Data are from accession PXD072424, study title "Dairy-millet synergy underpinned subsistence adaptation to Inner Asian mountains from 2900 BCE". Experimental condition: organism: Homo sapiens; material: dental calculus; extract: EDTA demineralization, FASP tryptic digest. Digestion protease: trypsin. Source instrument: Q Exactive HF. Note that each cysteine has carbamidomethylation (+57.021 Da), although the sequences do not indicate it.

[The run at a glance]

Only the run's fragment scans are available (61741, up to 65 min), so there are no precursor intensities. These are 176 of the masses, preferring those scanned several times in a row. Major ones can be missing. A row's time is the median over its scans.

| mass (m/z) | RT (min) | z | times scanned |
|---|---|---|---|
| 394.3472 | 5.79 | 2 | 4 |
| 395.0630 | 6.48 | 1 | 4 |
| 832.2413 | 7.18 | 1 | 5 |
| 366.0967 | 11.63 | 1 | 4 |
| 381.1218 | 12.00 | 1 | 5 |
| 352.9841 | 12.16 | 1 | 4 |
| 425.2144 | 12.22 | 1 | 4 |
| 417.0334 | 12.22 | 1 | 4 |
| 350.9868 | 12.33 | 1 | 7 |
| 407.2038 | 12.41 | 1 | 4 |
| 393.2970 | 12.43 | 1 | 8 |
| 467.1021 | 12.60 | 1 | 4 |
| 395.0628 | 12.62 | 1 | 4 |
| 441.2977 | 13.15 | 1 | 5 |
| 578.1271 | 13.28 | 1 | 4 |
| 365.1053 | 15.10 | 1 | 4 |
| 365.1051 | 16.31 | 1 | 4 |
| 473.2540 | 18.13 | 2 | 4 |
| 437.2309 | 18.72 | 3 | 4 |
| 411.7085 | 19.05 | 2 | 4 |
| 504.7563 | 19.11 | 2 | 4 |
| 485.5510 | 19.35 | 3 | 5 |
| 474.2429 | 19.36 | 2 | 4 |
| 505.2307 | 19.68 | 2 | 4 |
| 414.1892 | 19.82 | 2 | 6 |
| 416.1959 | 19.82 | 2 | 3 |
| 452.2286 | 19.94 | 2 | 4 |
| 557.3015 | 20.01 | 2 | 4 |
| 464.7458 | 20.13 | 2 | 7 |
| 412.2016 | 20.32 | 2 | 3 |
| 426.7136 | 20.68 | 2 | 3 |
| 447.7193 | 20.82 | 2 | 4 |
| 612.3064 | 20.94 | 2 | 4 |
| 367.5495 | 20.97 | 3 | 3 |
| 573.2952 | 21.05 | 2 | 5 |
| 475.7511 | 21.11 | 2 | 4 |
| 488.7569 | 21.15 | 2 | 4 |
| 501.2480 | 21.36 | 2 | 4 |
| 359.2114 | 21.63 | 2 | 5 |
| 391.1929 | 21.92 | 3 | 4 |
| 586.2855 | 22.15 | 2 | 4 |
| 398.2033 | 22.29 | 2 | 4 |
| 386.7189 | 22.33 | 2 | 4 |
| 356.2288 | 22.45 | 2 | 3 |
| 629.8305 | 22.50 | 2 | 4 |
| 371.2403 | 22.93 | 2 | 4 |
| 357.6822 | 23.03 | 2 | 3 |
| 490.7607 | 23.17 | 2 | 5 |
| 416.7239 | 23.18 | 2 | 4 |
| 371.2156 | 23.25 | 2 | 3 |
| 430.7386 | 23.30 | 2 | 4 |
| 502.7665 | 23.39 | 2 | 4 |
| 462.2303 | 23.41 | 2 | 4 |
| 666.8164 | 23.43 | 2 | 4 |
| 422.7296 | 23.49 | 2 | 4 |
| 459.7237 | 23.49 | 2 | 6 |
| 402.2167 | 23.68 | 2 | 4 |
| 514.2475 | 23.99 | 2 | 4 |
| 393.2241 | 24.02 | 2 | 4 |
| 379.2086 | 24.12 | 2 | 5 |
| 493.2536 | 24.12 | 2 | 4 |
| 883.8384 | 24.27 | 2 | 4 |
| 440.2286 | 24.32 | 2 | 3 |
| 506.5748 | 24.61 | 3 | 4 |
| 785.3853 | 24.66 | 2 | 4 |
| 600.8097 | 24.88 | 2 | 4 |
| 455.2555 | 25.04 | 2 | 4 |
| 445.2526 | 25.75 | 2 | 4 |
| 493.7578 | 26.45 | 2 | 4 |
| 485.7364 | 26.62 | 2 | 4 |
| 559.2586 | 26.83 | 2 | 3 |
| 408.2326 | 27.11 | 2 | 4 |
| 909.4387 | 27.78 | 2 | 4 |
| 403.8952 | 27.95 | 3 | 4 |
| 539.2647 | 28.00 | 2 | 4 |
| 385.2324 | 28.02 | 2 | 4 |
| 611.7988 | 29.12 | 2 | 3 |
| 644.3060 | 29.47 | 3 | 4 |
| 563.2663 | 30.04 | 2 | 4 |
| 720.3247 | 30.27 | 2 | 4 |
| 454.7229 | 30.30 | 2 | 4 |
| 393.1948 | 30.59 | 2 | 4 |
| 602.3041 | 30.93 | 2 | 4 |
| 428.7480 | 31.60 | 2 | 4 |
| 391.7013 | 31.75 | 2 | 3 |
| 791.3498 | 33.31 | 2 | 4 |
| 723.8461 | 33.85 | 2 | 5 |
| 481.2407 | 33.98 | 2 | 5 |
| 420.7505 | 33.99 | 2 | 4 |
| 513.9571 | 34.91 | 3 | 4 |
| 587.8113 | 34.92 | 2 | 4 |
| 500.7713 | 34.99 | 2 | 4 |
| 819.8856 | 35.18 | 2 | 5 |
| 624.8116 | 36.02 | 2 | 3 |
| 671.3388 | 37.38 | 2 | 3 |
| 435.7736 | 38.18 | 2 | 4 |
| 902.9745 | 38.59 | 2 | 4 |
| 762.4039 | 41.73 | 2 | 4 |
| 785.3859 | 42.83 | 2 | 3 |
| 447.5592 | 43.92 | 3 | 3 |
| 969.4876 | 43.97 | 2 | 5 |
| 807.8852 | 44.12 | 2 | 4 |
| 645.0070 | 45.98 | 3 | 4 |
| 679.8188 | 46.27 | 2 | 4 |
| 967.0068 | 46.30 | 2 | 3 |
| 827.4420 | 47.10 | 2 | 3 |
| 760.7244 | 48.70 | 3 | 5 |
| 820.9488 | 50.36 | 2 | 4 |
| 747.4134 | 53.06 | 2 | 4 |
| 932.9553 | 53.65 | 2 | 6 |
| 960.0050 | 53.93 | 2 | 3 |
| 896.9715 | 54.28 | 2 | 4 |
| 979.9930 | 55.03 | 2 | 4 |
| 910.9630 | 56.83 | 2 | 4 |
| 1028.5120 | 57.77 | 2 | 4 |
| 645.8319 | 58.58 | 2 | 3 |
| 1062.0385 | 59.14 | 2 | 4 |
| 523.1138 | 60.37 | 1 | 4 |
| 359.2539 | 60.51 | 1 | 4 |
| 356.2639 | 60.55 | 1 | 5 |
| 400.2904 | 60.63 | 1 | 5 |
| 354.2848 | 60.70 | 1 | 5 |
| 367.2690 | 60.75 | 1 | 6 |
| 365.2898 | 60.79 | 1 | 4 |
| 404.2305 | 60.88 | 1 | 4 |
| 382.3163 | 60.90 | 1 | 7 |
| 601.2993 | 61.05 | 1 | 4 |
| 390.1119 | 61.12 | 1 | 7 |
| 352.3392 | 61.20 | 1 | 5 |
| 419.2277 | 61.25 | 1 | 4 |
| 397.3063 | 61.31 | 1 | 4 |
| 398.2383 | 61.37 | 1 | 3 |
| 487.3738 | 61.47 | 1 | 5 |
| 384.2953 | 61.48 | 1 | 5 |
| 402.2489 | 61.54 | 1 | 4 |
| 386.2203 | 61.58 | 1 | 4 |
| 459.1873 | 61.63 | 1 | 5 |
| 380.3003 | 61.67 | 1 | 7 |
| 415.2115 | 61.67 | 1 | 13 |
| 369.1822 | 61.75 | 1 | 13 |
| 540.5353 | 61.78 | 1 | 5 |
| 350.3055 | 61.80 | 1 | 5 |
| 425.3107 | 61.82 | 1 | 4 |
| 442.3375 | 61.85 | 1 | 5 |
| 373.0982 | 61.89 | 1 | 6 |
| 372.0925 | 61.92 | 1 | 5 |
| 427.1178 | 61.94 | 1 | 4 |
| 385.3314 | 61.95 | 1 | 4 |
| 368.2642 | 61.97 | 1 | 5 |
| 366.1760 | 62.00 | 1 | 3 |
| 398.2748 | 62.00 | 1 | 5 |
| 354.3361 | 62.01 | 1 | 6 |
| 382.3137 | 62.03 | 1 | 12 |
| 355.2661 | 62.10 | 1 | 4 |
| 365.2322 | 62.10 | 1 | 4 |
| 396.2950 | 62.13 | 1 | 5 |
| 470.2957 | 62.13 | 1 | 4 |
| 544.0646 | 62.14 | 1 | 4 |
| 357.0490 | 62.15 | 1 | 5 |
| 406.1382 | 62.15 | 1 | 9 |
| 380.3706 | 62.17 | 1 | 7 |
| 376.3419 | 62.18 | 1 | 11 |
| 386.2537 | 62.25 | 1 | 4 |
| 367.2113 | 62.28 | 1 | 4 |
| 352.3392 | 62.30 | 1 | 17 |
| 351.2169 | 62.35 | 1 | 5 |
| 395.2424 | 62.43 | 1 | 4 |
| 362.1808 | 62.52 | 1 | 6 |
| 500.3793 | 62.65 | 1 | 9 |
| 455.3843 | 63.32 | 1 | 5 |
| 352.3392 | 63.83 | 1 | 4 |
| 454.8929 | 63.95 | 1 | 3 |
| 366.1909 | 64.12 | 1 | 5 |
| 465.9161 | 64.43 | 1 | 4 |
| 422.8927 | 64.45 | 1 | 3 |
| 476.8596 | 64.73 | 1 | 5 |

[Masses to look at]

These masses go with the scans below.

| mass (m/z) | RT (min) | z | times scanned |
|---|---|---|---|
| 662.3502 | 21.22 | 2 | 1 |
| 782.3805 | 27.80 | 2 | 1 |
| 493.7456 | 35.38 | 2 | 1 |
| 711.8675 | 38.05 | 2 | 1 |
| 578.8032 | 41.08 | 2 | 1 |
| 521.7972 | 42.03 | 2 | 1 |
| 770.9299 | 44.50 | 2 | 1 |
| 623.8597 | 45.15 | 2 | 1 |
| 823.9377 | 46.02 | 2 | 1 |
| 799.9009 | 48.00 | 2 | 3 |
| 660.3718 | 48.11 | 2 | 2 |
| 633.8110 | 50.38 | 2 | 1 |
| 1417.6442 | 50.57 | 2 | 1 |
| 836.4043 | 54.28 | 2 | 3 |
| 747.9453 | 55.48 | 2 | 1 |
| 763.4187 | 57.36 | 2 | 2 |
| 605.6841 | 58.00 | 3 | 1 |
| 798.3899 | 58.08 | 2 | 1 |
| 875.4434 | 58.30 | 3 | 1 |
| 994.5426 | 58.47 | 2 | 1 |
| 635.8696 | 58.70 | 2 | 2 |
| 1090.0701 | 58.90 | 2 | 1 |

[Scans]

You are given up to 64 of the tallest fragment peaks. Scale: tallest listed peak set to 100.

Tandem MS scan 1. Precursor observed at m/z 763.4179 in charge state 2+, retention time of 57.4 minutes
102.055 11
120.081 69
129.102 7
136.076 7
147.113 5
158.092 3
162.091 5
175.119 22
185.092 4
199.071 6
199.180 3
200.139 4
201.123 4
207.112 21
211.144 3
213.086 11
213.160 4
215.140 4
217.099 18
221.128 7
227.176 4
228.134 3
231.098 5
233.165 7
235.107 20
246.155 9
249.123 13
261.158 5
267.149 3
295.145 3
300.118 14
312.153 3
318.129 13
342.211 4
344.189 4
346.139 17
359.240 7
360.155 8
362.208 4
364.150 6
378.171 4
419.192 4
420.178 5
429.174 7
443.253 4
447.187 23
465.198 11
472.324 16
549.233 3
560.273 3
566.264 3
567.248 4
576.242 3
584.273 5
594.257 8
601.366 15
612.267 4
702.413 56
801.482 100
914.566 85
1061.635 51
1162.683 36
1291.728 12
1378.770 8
Identified fragments:
175.119,y1 +R
246.155,y2 +A
359.240,y3 +L
472.324,y4 +I
601.366,y5 +E
702.413,y6 +T
801.482,y7 +V
914.566,y8 +I
1061.635,y9 +F
1162.683,y10 +T
1291.728,y11 +E
235.107,b2 +FS
364.150,b3 +E
465.198,b4 +T
612.267,b5 +F
158.092,y1-NH3
342.211,y3-NH3
217.099,b2-H2O
346.139,b3-H2O
447.187,b4-H2O
594.257,b5-H2O
207.112,a2
584.273,a5
199.180,internal-IL-CO
201.123,internal-VT
213.086,internal-ET-H2O
213.160,internal-IV
221.128,internal-TF-CO
227.176,internal-IL
231.098,internal-ET
233.165,internal-FI-CO
249.123,internal-TF
261.158,internal-FI
300.118,internal-SET-H2O
318.129,internal-SET
362.208,internal-TFI
443.253,internal-IVTE
102.055,imm. E
120.081,imm. F
Proposed sequence: FSETFIVTEILAR
Est. probability: 0.99

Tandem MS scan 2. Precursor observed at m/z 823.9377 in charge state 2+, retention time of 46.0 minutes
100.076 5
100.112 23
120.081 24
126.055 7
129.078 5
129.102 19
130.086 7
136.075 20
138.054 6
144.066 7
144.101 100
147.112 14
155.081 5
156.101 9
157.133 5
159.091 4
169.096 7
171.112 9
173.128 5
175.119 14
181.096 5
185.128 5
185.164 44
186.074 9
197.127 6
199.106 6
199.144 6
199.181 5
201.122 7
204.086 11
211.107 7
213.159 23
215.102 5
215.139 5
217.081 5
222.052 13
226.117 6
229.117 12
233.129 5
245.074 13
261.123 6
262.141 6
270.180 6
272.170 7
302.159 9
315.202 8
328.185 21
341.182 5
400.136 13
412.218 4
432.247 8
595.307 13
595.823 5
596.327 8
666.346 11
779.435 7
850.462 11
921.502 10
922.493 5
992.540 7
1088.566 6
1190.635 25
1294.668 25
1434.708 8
Identified fragments:
147.112,y1 +K
262.141,y2 +D
432.247,y4 +GL
595.307,y5 +Y
666.346,y6 +A
779.435,y7 +L
850.462,y8 +A
921.502,y9 +A
992.540,y10 +A
1190.635,y12 +PT
595.823,y12++
1434.708,y14 +N(deam)E
213.159,b2 +IV
328.185,b3 +N(deam)
129.102,y1-H2O
130.086,y1-NH3
185.164,a2
341.182,internal-PTAA
412.218,internal-PTAAA
136.075,imm. Y
Proposed sequence: IVN(deam)EPTAAALAYGLDK
Est. probability: 0.99

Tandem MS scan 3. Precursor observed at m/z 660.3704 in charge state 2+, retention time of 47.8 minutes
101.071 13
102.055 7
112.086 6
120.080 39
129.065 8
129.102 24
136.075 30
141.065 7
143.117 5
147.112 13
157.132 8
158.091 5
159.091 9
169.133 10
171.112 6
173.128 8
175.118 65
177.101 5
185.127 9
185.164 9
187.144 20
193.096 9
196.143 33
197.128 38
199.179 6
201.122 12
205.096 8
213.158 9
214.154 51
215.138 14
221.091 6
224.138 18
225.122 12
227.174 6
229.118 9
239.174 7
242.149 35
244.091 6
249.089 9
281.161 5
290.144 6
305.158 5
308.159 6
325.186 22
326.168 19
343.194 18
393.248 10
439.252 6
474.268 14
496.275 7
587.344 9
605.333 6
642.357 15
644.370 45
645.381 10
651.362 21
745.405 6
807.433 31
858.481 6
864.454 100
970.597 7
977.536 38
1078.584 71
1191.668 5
Identified fragments: none made
Proposed sequence: unknown

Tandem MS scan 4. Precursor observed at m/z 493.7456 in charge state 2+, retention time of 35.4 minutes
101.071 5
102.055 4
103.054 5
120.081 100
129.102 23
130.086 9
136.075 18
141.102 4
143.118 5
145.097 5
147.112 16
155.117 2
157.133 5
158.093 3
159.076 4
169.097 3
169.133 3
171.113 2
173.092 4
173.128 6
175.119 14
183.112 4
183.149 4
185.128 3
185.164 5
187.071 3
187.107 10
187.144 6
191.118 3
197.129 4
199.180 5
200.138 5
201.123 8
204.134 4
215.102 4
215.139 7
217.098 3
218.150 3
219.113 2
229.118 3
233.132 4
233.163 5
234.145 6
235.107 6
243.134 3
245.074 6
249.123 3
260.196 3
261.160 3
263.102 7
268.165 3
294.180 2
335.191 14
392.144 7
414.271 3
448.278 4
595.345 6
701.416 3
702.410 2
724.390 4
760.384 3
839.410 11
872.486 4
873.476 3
Identified fragments:
147.112,y1 +K
234.145,y2 +S
335.191,y3 +T
448.278,y4 +I
595.345,y5 +F
724.390,y6 +E
839.410,y7 +N(deam)
263.102,b2 +FN(deam)
392.144,b3 +E
129.102,y1-H2O
130.086,y1-NH3
235.107,a2
187.144,internal-IT-CO
197.129,internal-IT-H2O
215.139,internal-IT
233.163,internal-FI-CO
245.074,internal-N(deam)E
261.160,internal-FI
102.055,imm. E
120.081,imm. F
Proposed sequence: FN(deam)EFITSK
Est. probability: 0.99

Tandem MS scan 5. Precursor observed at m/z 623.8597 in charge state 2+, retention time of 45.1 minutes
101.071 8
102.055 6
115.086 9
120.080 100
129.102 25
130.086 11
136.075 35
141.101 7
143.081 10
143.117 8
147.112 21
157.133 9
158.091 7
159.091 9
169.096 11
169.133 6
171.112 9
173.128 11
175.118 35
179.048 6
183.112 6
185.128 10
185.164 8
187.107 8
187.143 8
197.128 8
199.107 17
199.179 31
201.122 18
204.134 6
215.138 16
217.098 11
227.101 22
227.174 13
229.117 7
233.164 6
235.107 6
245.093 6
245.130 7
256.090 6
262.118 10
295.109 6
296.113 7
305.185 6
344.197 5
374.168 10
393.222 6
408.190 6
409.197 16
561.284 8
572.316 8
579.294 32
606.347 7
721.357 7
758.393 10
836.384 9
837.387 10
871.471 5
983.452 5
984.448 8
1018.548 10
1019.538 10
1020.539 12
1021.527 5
Identified fragments:
147.112,y1 +K
204.134,y2 +G
1020.539,y10
227.174,b2 +LL
129.102,y1-H2O
130.086,y1-NH3
187.107,y2-NH3
199.179,a2
Proposed sequence: LLGDM(ox)VALITGK
Est. probability: 0.90

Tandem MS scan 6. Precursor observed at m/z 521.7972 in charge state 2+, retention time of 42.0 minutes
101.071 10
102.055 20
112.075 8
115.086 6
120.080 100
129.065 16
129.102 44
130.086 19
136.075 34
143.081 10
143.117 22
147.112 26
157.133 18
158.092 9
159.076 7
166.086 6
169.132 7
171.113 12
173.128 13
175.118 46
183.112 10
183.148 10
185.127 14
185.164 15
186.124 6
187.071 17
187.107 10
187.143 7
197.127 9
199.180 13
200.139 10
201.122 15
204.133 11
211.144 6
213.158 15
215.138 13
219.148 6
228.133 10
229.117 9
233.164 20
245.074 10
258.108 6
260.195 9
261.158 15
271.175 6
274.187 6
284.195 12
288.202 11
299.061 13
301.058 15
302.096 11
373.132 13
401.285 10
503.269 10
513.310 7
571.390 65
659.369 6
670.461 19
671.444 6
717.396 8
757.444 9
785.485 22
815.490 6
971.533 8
Identified fragments:
175.118,y1 +R
288.202,y2 +L
401.285,y3 +L
571.390,y5 +GL
670.461,y6 +V
785.485,y7 +N(deam)
129.065,b2 +AG
258.108,b3 +E
373.132,b4 +N(deam)
158.092,y1-NH3
271.175,y2-NH3
101.071,a2
284.195,internal-GLL
302.096,internal-GEN(deam)
102.055,imm. E
Proposed sequence: AGEN(deam)VGLLLR
Est. probability: 0.99

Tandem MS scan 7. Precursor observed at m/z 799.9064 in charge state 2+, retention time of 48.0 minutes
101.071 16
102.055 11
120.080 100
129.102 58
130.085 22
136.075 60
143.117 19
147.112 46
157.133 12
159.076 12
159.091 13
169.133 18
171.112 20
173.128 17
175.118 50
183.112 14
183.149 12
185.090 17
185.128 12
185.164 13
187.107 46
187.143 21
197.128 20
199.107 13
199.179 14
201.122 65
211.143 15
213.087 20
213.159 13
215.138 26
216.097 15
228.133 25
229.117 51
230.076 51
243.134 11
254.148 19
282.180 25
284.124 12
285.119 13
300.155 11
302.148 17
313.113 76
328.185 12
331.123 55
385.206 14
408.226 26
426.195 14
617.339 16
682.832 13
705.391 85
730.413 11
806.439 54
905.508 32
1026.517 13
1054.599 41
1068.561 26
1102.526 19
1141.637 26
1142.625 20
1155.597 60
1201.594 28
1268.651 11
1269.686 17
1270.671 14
Identified fragments:
147.112,y1 +K
408.226,y4 +GGF
705.391,y7 +PSL
806.439,y8 +T
905.508,y9 +V
1068.561,y10 +Y
1155.597,y11 +S
230.076,b2 +DN
331.123,b3 +T
129.102,y1-H2O
130.085,y1-NH3
313.113,b3-H2O
426.195,b4-H2O
143.117,internal-LG-CO
171.112,internal-LG
173.128,internal-IS-CO
183.112,internal-IS-H2O
185.090,internal-PS
187.143,internal-TI-CO
197.128,internal-TI-H2O
199.107,internal-TP
201.122,internal-IS
215.138,internal-TI
216.097,internal-NT
228.133,internal-LGG
385.206,internal-VTPS
120.080,imm. F
136.075,imm. Y
Proposed sequence: DNTISYVTPSLGGFK
Est. probability: 0.99

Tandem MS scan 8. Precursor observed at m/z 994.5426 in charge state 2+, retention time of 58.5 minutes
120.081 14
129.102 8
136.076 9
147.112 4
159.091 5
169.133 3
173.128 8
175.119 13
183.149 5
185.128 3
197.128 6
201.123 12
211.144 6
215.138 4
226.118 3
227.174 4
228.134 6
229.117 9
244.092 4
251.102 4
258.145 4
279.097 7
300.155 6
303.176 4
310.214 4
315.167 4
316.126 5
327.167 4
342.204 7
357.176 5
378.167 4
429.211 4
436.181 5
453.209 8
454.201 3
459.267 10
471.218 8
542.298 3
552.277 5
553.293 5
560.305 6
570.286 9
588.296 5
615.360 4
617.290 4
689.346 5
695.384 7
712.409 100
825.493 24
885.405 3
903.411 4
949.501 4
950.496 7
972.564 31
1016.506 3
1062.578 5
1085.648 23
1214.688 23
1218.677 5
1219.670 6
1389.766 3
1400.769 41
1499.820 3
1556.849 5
Identified fragments:
175.119,y1 +R
303.176,y3 +GA
459.267,y5 +GV
615.360,y7 +GV
712.409,y8 +P
825.493,y9 +I
972.564,y10 +F
1085.648,y11 +L
1214.688,y12 +E
1400.769,y13 +W
1499.820,y14 +V
1556.849,y15 +G
201.123,b2 +SL
258.145,b3 +G
588.296,b7
903.411,b9 +WE
1016.506,b10 +L
695.384,y8-NH3
327.167,b4-H2O
471.218,b6-H2O
570.286,b7-H2O
885.405,b9-H2O
173.128,a2
560.305,a7
183.149,internal-IP-CO
211.144,internal-IP
228.134,internal-VGA
316.126,internal-WE
429.211,internal-WEL
120.081,imm. F
159.091,imm. W
Proposed sequence: SLGSSGVWELFIPGVGVGAR
Est. probability: 0.90

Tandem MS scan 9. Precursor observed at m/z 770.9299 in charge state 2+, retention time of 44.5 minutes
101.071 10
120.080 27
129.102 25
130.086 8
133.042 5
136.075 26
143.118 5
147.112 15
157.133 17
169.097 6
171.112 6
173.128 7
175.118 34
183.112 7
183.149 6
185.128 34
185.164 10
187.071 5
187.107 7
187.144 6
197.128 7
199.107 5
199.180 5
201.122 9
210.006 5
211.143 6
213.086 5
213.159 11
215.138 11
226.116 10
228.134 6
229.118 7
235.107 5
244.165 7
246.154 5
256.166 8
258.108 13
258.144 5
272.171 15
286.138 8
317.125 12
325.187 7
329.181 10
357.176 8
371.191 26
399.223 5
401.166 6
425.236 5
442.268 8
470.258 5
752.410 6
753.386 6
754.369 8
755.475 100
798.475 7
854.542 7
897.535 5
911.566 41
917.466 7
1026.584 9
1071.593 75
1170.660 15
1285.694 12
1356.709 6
Identified fragments:
175.118,y1 +R
246.154,y2 +A
755.475,y7
854.542,y8 +V
911.566,y9 +G
1071.593,y10 +C
1170.660,y11 +V
1285.694,y12 +D
185.128,b2 +LA
256.166,b3 +A
371.191,b4 +D
470.258,b5 +V
157.133,a2
143.118,internal-VA-CO
171.112,internal-VA
173.128,internal-TV-CO
183.112,internal-TV-H2O
185.164,internal-VL-CO
187.071,internal-AD
197.128,internal-VP
199.107,internal-PT
201.122,internal-TV
213.159,internal-VL
258.108,internal-AAD
286.138,internal-ADV
317.125,internal-VCG
357.176,internal-AADV
133.042,imm. C(cam)
Proposed sequence: LAADVCGVPTVLVAR
Est. probability: 0.99

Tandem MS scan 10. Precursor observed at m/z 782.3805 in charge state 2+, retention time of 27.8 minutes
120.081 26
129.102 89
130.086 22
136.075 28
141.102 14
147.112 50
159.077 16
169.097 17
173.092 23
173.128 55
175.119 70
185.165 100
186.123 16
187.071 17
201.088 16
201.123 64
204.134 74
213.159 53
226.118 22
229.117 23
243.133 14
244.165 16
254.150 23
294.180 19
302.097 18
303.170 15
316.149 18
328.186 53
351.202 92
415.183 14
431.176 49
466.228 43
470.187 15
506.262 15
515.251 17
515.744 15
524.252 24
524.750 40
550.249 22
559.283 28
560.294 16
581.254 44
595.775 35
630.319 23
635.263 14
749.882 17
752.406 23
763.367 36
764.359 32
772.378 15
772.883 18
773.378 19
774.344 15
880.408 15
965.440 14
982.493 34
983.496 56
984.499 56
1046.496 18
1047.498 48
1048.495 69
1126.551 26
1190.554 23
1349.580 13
Identified fragments:
175.119,y1 +R
560.294,y10++
243.133,b2 +IE
630.319,b6
773.378,precursor-H2O++
Proposed sequence: IEDSGKRGNTMAER
Est. probability: 0.25

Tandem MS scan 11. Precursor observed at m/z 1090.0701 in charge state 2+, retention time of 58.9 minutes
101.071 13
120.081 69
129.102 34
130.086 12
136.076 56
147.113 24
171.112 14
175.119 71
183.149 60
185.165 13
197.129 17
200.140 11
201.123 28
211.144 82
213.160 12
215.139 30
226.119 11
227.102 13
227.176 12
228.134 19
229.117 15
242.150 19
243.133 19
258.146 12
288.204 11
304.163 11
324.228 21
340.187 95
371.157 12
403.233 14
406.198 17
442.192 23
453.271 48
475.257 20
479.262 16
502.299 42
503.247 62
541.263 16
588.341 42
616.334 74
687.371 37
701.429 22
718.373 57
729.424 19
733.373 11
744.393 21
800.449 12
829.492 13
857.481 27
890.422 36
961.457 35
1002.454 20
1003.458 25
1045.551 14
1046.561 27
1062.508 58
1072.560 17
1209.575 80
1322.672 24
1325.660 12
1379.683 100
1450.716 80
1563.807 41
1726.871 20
Identified fragments:
175.119,y1 +R
304.163,y2 +E
403.233,y3 +V
502.299,y4 +V
718.373,y6 +TD
890.422,y8 +GD
961.457,y9 +A
1062.508,y10 +T
1209.575,y11 +F
1322.672,y12 +L
1379.683,y13 +G
1450.716,y14 +A
1563.807,y15 +L
1726.871,y16 +Y
211.144,b2 +IP
324.228,b3 +L
453.271,b4 +E
616.334,b5 +Y
729.424,b6 +L
800.449,b7 +A
857.481,b8 +G
183.149,a2
588.341,a5
701.429,a6
171.112,internal-GL
201.123,internal-VE-CO
215.139,internal-LE-CO
229.117,internal-VE
242.150,internal-LAG
243.133,internal-LE
340.187,internal-PLE
406.198,internal-LEY
503.247,internal-PLEY
687.371,internal-PLEYLA
120.081,imm. F
136.076,imm. Y
Proposed sequence: IPLEYLAGLFTAGDTDVVER
Est. probability: 0.99

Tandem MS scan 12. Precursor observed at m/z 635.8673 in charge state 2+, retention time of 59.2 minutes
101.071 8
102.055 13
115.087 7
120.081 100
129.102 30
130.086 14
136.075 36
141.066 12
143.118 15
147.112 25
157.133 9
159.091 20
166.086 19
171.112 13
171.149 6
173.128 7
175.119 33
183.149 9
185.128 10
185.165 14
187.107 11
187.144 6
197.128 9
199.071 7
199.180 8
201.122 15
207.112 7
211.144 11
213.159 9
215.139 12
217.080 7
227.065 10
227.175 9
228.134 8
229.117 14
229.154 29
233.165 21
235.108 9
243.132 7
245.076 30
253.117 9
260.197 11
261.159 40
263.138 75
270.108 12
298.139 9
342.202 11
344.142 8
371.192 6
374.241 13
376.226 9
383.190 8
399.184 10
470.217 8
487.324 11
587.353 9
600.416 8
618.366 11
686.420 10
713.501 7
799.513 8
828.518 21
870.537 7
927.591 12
Identified fragments:
147.112,y1 +K
260.197,y2 +L
374.241,y3 +N
487.324,y4 +L
600.416,y5 +L
713.501,y6 +L
828.518,y7 +D
927.591,y8 +V
245.076,b2 +ED
344.142,b3 +V
129.102,y1-H2O
130.086,y1-NH3
227.065,b2-H2O
102.055,a1
217.080,a2
Proposed sequence: EDVVDLLLNLK
Est. probability: 0.99

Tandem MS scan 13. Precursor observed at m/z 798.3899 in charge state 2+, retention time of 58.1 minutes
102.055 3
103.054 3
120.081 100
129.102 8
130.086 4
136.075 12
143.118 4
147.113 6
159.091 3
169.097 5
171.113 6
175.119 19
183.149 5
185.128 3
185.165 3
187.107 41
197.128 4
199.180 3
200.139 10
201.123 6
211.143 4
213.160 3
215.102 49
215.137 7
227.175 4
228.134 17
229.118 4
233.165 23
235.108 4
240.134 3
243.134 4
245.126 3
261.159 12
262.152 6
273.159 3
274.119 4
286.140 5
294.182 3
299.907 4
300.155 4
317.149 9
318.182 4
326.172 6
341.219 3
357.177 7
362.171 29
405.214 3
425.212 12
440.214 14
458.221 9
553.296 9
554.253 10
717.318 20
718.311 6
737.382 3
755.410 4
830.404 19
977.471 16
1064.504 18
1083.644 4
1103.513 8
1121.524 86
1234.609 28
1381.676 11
Identified fragments:
175.119,y1 +R
262.152,y2 +S
425.212,y3 +Y
554.253,y4 +E
717.318,y5 +Y
830.404,y6 +L
977.471,y7 +F
1064.504,y8 +S
1121.524,y9 +G
1234.609,y10 +L
1381.676,y11 +F
215.102,b2 +DV
362.171,b3 +F
245.126,y2-NH3
1103.513,y9-H2O
187.107,a2
143.118,internal-LG-CO
171.113,internal-LG
233.165,internal-FL-CO
235.108,internal-SF
261.159,internal-FL
318.182,internal-FLG
405.214,internal-FLGS
102.055,imm. E
120.081,imm. F
136.075,imm. Y
Proposed sequence: DVFLGSFLYEYSR
Est. probability: 0.99

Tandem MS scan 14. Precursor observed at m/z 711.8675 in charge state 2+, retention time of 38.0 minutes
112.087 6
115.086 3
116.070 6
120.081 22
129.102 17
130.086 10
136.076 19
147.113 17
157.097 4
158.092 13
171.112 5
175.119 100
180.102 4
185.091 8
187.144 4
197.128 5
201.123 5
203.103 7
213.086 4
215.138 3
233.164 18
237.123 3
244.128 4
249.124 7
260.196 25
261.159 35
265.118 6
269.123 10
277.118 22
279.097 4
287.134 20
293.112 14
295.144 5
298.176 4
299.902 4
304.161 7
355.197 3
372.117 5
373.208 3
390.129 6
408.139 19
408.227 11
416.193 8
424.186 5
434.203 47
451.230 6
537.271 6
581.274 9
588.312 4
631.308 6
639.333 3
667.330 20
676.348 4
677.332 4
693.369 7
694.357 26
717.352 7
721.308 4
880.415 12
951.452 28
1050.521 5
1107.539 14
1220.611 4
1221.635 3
Identified fragments:
175.119,y1 +R
588.312,y5
717.352,y6 +E
880.415,y7 +Y
951.452,y8 +A
1050.521,y9 +V
1107.539,y10 +G
203.103,b2 +TT
373.208,b4 +LG
158.092,y1-NH3
185.091,b2-H2O
298.176,b3-H2O
355.197,b4-H2O
112.087,imm. R-NH3
136.076,imm. Y
Proposed sequence: TTLGVAYENELGR
Est. probability: 0.99

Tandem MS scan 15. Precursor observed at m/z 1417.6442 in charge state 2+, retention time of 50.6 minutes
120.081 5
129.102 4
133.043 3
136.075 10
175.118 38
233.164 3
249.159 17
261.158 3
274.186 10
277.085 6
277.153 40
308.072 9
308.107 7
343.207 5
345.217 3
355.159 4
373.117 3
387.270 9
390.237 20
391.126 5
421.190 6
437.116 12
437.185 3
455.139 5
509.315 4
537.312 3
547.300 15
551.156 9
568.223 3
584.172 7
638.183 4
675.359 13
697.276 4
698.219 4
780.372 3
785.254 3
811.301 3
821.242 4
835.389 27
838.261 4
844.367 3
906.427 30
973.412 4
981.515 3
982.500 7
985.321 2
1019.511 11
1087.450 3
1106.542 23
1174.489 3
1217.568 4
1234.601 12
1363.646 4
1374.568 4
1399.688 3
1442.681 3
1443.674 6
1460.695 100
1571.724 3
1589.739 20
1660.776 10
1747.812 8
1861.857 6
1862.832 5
Identified fragments:
175.118,y1 +R
274.186,y2 +V
387.270,y3 +L
547.300,y4 +C
675.359,y5 +Q
835.389,y6 +C
906.427,y7 +A
1019.511,y8 +L
1106.542,y9 +S
1234.601,y10 +Q
1363.646,y11 +E
1460.695,y12 +P
1589.739,y13 +E
1660.776,y14 +A
1747.812,y15 +S
1861.857,y16 +N
277.153,b2 +YL
390.237,b3 +L
844.367,b6 +FCM(ox)
973.412,b7 +E
1087.450,b8 +N
1174.489,b9 +S
1374.568,b11 +AE
1217.568,y10-NH3
1442.681,y12-H2O
1443.674,y12-NH3
1571.724,y13-H2O
780.372,b6-CH4SO
249.159,a2
233.164,internal-LF-CO
261.158,internal-LF
277.085,internal-M(ox)E
308.072,internal-CM(ox)
308.107,internal-FC
355.159,internal-PEQ
373.117,internal-M(ox)EN-H2O
391.126,internal-M(ox)EN
421.190,internal-LFC
437.116,internal-CM(ox)E
455.139,internal-FCM(ox)
551.156,internal-CM(ox)EN
568.223,internal-LFCM(ox)
120.081,imm. F
133.043,imm. C(cam)
136.075,imm. Y
Proposed sequence: YLLFCM(ox)ENSAEPEQSLACQCLVR
Est. probability: 0.99

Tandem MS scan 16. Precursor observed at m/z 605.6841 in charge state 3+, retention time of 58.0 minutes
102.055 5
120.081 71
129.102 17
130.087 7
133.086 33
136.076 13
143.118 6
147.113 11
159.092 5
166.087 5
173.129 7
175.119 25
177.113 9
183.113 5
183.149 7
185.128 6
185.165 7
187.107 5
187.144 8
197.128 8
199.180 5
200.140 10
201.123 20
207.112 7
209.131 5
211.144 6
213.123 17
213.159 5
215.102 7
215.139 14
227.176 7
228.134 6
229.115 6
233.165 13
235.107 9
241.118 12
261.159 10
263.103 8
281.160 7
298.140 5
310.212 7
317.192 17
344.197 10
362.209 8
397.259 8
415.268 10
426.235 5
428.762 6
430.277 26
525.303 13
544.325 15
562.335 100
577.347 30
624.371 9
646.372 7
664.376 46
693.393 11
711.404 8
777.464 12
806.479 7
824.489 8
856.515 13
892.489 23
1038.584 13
Identified fragments:
175.119,y1 +R
317.192,y3 +AA
430.277,y4 +I
577.347,y5 +F
664.376,y6 +S
777.464,y7 +L
892.489,y8 +D
197.128,b2 +VP
525.303,b5 +TIN
624.371,b6 +V
711.404,b7 +S
824.489,b8 +L
1038.584,b10 +VD
646.372,y6-H2O
693.393,b7-H2O
806.479,b8-H2O
426.235,internal-PTIN
120.081,imm. F
Proposed sequence: VPTINVSLVDLSFIAAR
Est. probability: 0.99

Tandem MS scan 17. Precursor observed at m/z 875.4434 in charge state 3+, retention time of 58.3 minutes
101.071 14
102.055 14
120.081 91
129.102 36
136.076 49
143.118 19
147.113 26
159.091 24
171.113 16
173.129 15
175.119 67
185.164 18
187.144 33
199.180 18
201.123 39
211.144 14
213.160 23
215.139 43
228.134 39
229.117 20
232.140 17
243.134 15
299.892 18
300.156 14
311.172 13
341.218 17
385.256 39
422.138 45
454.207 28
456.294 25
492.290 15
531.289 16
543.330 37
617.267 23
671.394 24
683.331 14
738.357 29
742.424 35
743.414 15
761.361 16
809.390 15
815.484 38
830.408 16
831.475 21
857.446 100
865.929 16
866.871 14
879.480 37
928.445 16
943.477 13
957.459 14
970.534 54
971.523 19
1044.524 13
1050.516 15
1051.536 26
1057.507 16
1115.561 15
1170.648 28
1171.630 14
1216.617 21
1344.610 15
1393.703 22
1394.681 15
Identified fragments:
175.119,y1 +R
385.256,y3 +PL
456.294,y4 +A
543.330,y5 +S
671.394,y6 +Q
742.424,y7 +A
857.446,y8 +D
970.534,y9 +L
1170.648,y11 +SL
761.361,b7-H2O
101.071,a2
300.156,internal-LDA
136.076,imm. Y
159.091,imm. W
Proposed sequence: AGTWYSLAM(ox)AASDISLLDAQSAPLR
Est. probability: 0.90

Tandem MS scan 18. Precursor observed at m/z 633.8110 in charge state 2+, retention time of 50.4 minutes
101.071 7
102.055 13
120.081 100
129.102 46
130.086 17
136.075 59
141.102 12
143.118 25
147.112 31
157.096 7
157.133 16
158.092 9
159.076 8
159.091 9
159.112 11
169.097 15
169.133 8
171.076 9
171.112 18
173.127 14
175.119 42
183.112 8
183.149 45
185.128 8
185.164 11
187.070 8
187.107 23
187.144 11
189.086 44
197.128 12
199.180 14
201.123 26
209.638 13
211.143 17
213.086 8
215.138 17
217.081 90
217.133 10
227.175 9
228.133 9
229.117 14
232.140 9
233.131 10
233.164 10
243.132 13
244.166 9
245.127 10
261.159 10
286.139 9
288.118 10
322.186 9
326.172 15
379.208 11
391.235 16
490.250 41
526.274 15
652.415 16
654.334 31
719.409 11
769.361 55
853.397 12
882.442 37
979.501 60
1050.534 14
Identified fragments:
175.119,y1 +R
232.140,y2 +G
379.208,y3 +F
526.274,y4 +F
654.334,y5 +Q
769.361,y6 +D
882.442,y7 +L
979.501,y8 +P
490.250,y8++
1050.534,y9 +A
217.081,b2 +SE
288.118,b3 +A
158.092,y1-NH3
189.086,a2
141.102,internal-AP-CO
169.097,internal-AP
183.149,internal-PL-CO
201.123,internal-LD-CO
211.143,internal-PL
229.117,internal-LD
326.172,internal-PLD
101.071,imm. Q
102.055,imm. E
120.081,imm. F
Proposed sequence: SEAPLDQFFGR
Est. probability: 0.99

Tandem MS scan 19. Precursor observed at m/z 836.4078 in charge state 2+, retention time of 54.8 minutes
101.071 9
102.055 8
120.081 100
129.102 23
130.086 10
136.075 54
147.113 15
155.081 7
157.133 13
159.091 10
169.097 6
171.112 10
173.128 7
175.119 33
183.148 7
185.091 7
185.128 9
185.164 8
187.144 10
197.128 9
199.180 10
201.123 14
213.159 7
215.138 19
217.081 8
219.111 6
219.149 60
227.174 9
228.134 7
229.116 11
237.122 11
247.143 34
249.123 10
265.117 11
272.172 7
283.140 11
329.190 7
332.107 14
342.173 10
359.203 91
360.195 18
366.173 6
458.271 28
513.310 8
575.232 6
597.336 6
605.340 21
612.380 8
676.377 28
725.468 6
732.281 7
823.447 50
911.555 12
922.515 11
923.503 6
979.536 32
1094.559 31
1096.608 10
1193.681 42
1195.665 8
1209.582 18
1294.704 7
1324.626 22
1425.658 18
Identified fragments:
175.119,y1 +R
359.203,y3 +PS
458.271,y4 +V
605.340,y5 +F
676.377,y6 +A
823.447,y7 +F
922.515,y8 +V
979.536,y9 +G
1094.559,y10 +N(deam)
1209.582,y11 +D
1324.626,y12 +D
1425.658,y13 +T
247.143,b2 +VF
342.173,y3-NH3
732.281,b7-H2O
219.149,a2
185.091,internal-PS
197.128,internal-VP
217.081,internal-TD
219.111,internal-FA
249.123,internal-FT
332.107,internal-TDD
120.081,imm. F
Proposed sequence: VFTDDN(deam)GVFAFVPSR
Est. probability: 0.99

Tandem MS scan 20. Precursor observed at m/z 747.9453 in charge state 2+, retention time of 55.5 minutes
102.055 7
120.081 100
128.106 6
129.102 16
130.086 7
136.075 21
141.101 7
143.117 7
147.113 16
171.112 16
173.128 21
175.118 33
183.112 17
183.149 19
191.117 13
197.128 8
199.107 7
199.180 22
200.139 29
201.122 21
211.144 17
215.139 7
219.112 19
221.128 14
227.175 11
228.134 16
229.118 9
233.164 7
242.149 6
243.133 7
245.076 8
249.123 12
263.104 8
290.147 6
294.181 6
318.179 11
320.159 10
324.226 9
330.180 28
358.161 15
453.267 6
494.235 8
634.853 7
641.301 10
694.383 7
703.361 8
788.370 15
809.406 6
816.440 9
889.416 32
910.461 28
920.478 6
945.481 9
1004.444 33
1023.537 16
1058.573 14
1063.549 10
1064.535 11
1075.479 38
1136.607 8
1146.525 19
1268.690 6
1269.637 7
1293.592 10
Identified fragments:
147.113,y1 +K
703.361,y6
816.440,y7 +I
945.481,y8 +E
1058.573,y9 +L
1268.690,y11 +PL
634.853,y11++
227.175,b2 +II
324.226,b3 +P
129.102,y1-H2O
130.086,y1-NH3
199.180,a2
102.055,imm. E
Proposed sequence: IIPLLEIEAEQVK
Est. probability: 0.90

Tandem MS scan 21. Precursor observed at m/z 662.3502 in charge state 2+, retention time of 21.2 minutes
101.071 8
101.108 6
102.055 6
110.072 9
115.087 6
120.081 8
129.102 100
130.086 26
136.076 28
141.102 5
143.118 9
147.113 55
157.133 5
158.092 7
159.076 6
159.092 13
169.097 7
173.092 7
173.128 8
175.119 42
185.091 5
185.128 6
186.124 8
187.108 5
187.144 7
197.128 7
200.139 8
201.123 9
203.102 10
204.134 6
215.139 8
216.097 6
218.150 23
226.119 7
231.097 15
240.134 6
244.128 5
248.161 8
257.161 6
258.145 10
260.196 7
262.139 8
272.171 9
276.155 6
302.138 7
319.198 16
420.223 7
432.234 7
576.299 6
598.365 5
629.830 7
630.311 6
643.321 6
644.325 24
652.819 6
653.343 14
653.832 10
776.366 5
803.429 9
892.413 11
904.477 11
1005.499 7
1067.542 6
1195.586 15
Identified fragments:
147.113,y1 +K
218.150,y2 +A
319.198,y3 +T
803.429,y8
904.477,y9 +T
1067.542,y10 +Y
1195.586,y12 +GA
186.124,b2 +KG
257.161,b3 +A
420.223,b4 +Y
892.413,b9
1005.499,b10 +L
129.102,y1-H2O
130.086,y1-NH3
200.139,y2-H2O
201.123,y2-NH3
169.097,b2-NH3
240.134,b3-NH3
101.108,a1
653.343,precursor-H2O++
653.832,precursor-NH3++
102.055,imm. E
136.076,imm. Y
Proposed sequence: KGAYTGENALTAK
Est. probability: 0.99

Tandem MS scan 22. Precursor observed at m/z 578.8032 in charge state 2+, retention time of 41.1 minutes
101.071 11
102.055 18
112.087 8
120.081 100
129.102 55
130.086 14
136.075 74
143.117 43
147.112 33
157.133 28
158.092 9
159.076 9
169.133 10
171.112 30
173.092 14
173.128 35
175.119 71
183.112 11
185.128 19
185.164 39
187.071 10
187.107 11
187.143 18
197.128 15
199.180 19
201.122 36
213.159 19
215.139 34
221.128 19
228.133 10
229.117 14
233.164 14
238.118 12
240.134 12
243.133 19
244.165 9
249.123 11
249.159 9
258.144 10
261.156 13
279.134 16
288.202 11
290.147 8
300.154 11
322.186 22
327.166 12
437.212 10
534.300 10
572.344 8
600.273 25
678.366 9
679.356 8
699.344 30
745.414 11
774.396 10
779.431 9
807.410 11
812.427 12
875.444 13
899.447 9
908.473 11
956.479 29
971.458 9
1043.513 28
Identified fragments: none made
Proposed sequence: unknown

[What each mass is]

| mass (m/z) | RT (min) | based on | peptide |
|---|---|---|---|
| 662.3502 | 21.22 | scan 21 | KGAYTGENALTAK |
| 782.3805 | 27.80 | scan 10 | IEDSGKRGNTMAER (only a guess) |
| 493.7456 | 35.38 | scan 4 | FN(deam)EFITSK |
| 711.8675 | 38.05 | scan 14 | TTLGVAYENELGR |
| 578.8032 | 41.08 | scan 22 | not assigned |
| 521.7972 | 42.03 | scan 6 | AGEN(deam)VGLLLR |
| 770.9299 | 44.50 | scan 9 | LAADVCGVPTVLVAR |
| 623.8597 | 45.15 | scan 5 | LLGDM(ox)VALITGK |
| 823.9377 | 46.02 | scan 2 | IVN(deam)EPTAAALAYGLDK |
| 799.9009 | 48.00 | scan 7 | DNTISYVTPSLGGFK |
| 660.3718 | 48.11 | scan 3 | not assigned |
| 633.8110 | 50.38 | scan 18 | SEAPLDQFFGR |
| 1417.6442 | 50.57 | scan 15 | YLLFCM(ox)ENSAEPEQSLACQCLVR |
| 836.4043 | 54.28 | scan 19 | VFTDDN(deam)GVFAFVPSR |
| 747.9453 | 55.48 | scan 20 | IIPLLEIEAEQVK |
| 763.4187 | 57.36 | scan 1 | FSETFIVTEILAR |
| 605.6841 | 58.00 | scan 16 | VPTINVSLVDLSFIAAR |
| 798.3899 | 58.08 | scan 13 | DVFLGSFLYEYSR |
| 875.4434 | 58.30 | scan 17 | AGTWYSLAM(ox)AASDISLLDAQSAPLR |
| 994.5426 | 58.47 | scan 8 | SLGSSGVWELFIPGVGVGAR |
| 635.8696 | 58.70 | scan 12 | EDVVDLLLNLK |
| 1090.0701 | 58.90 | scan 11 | IPLEYLAGLFTAGDTDVVER |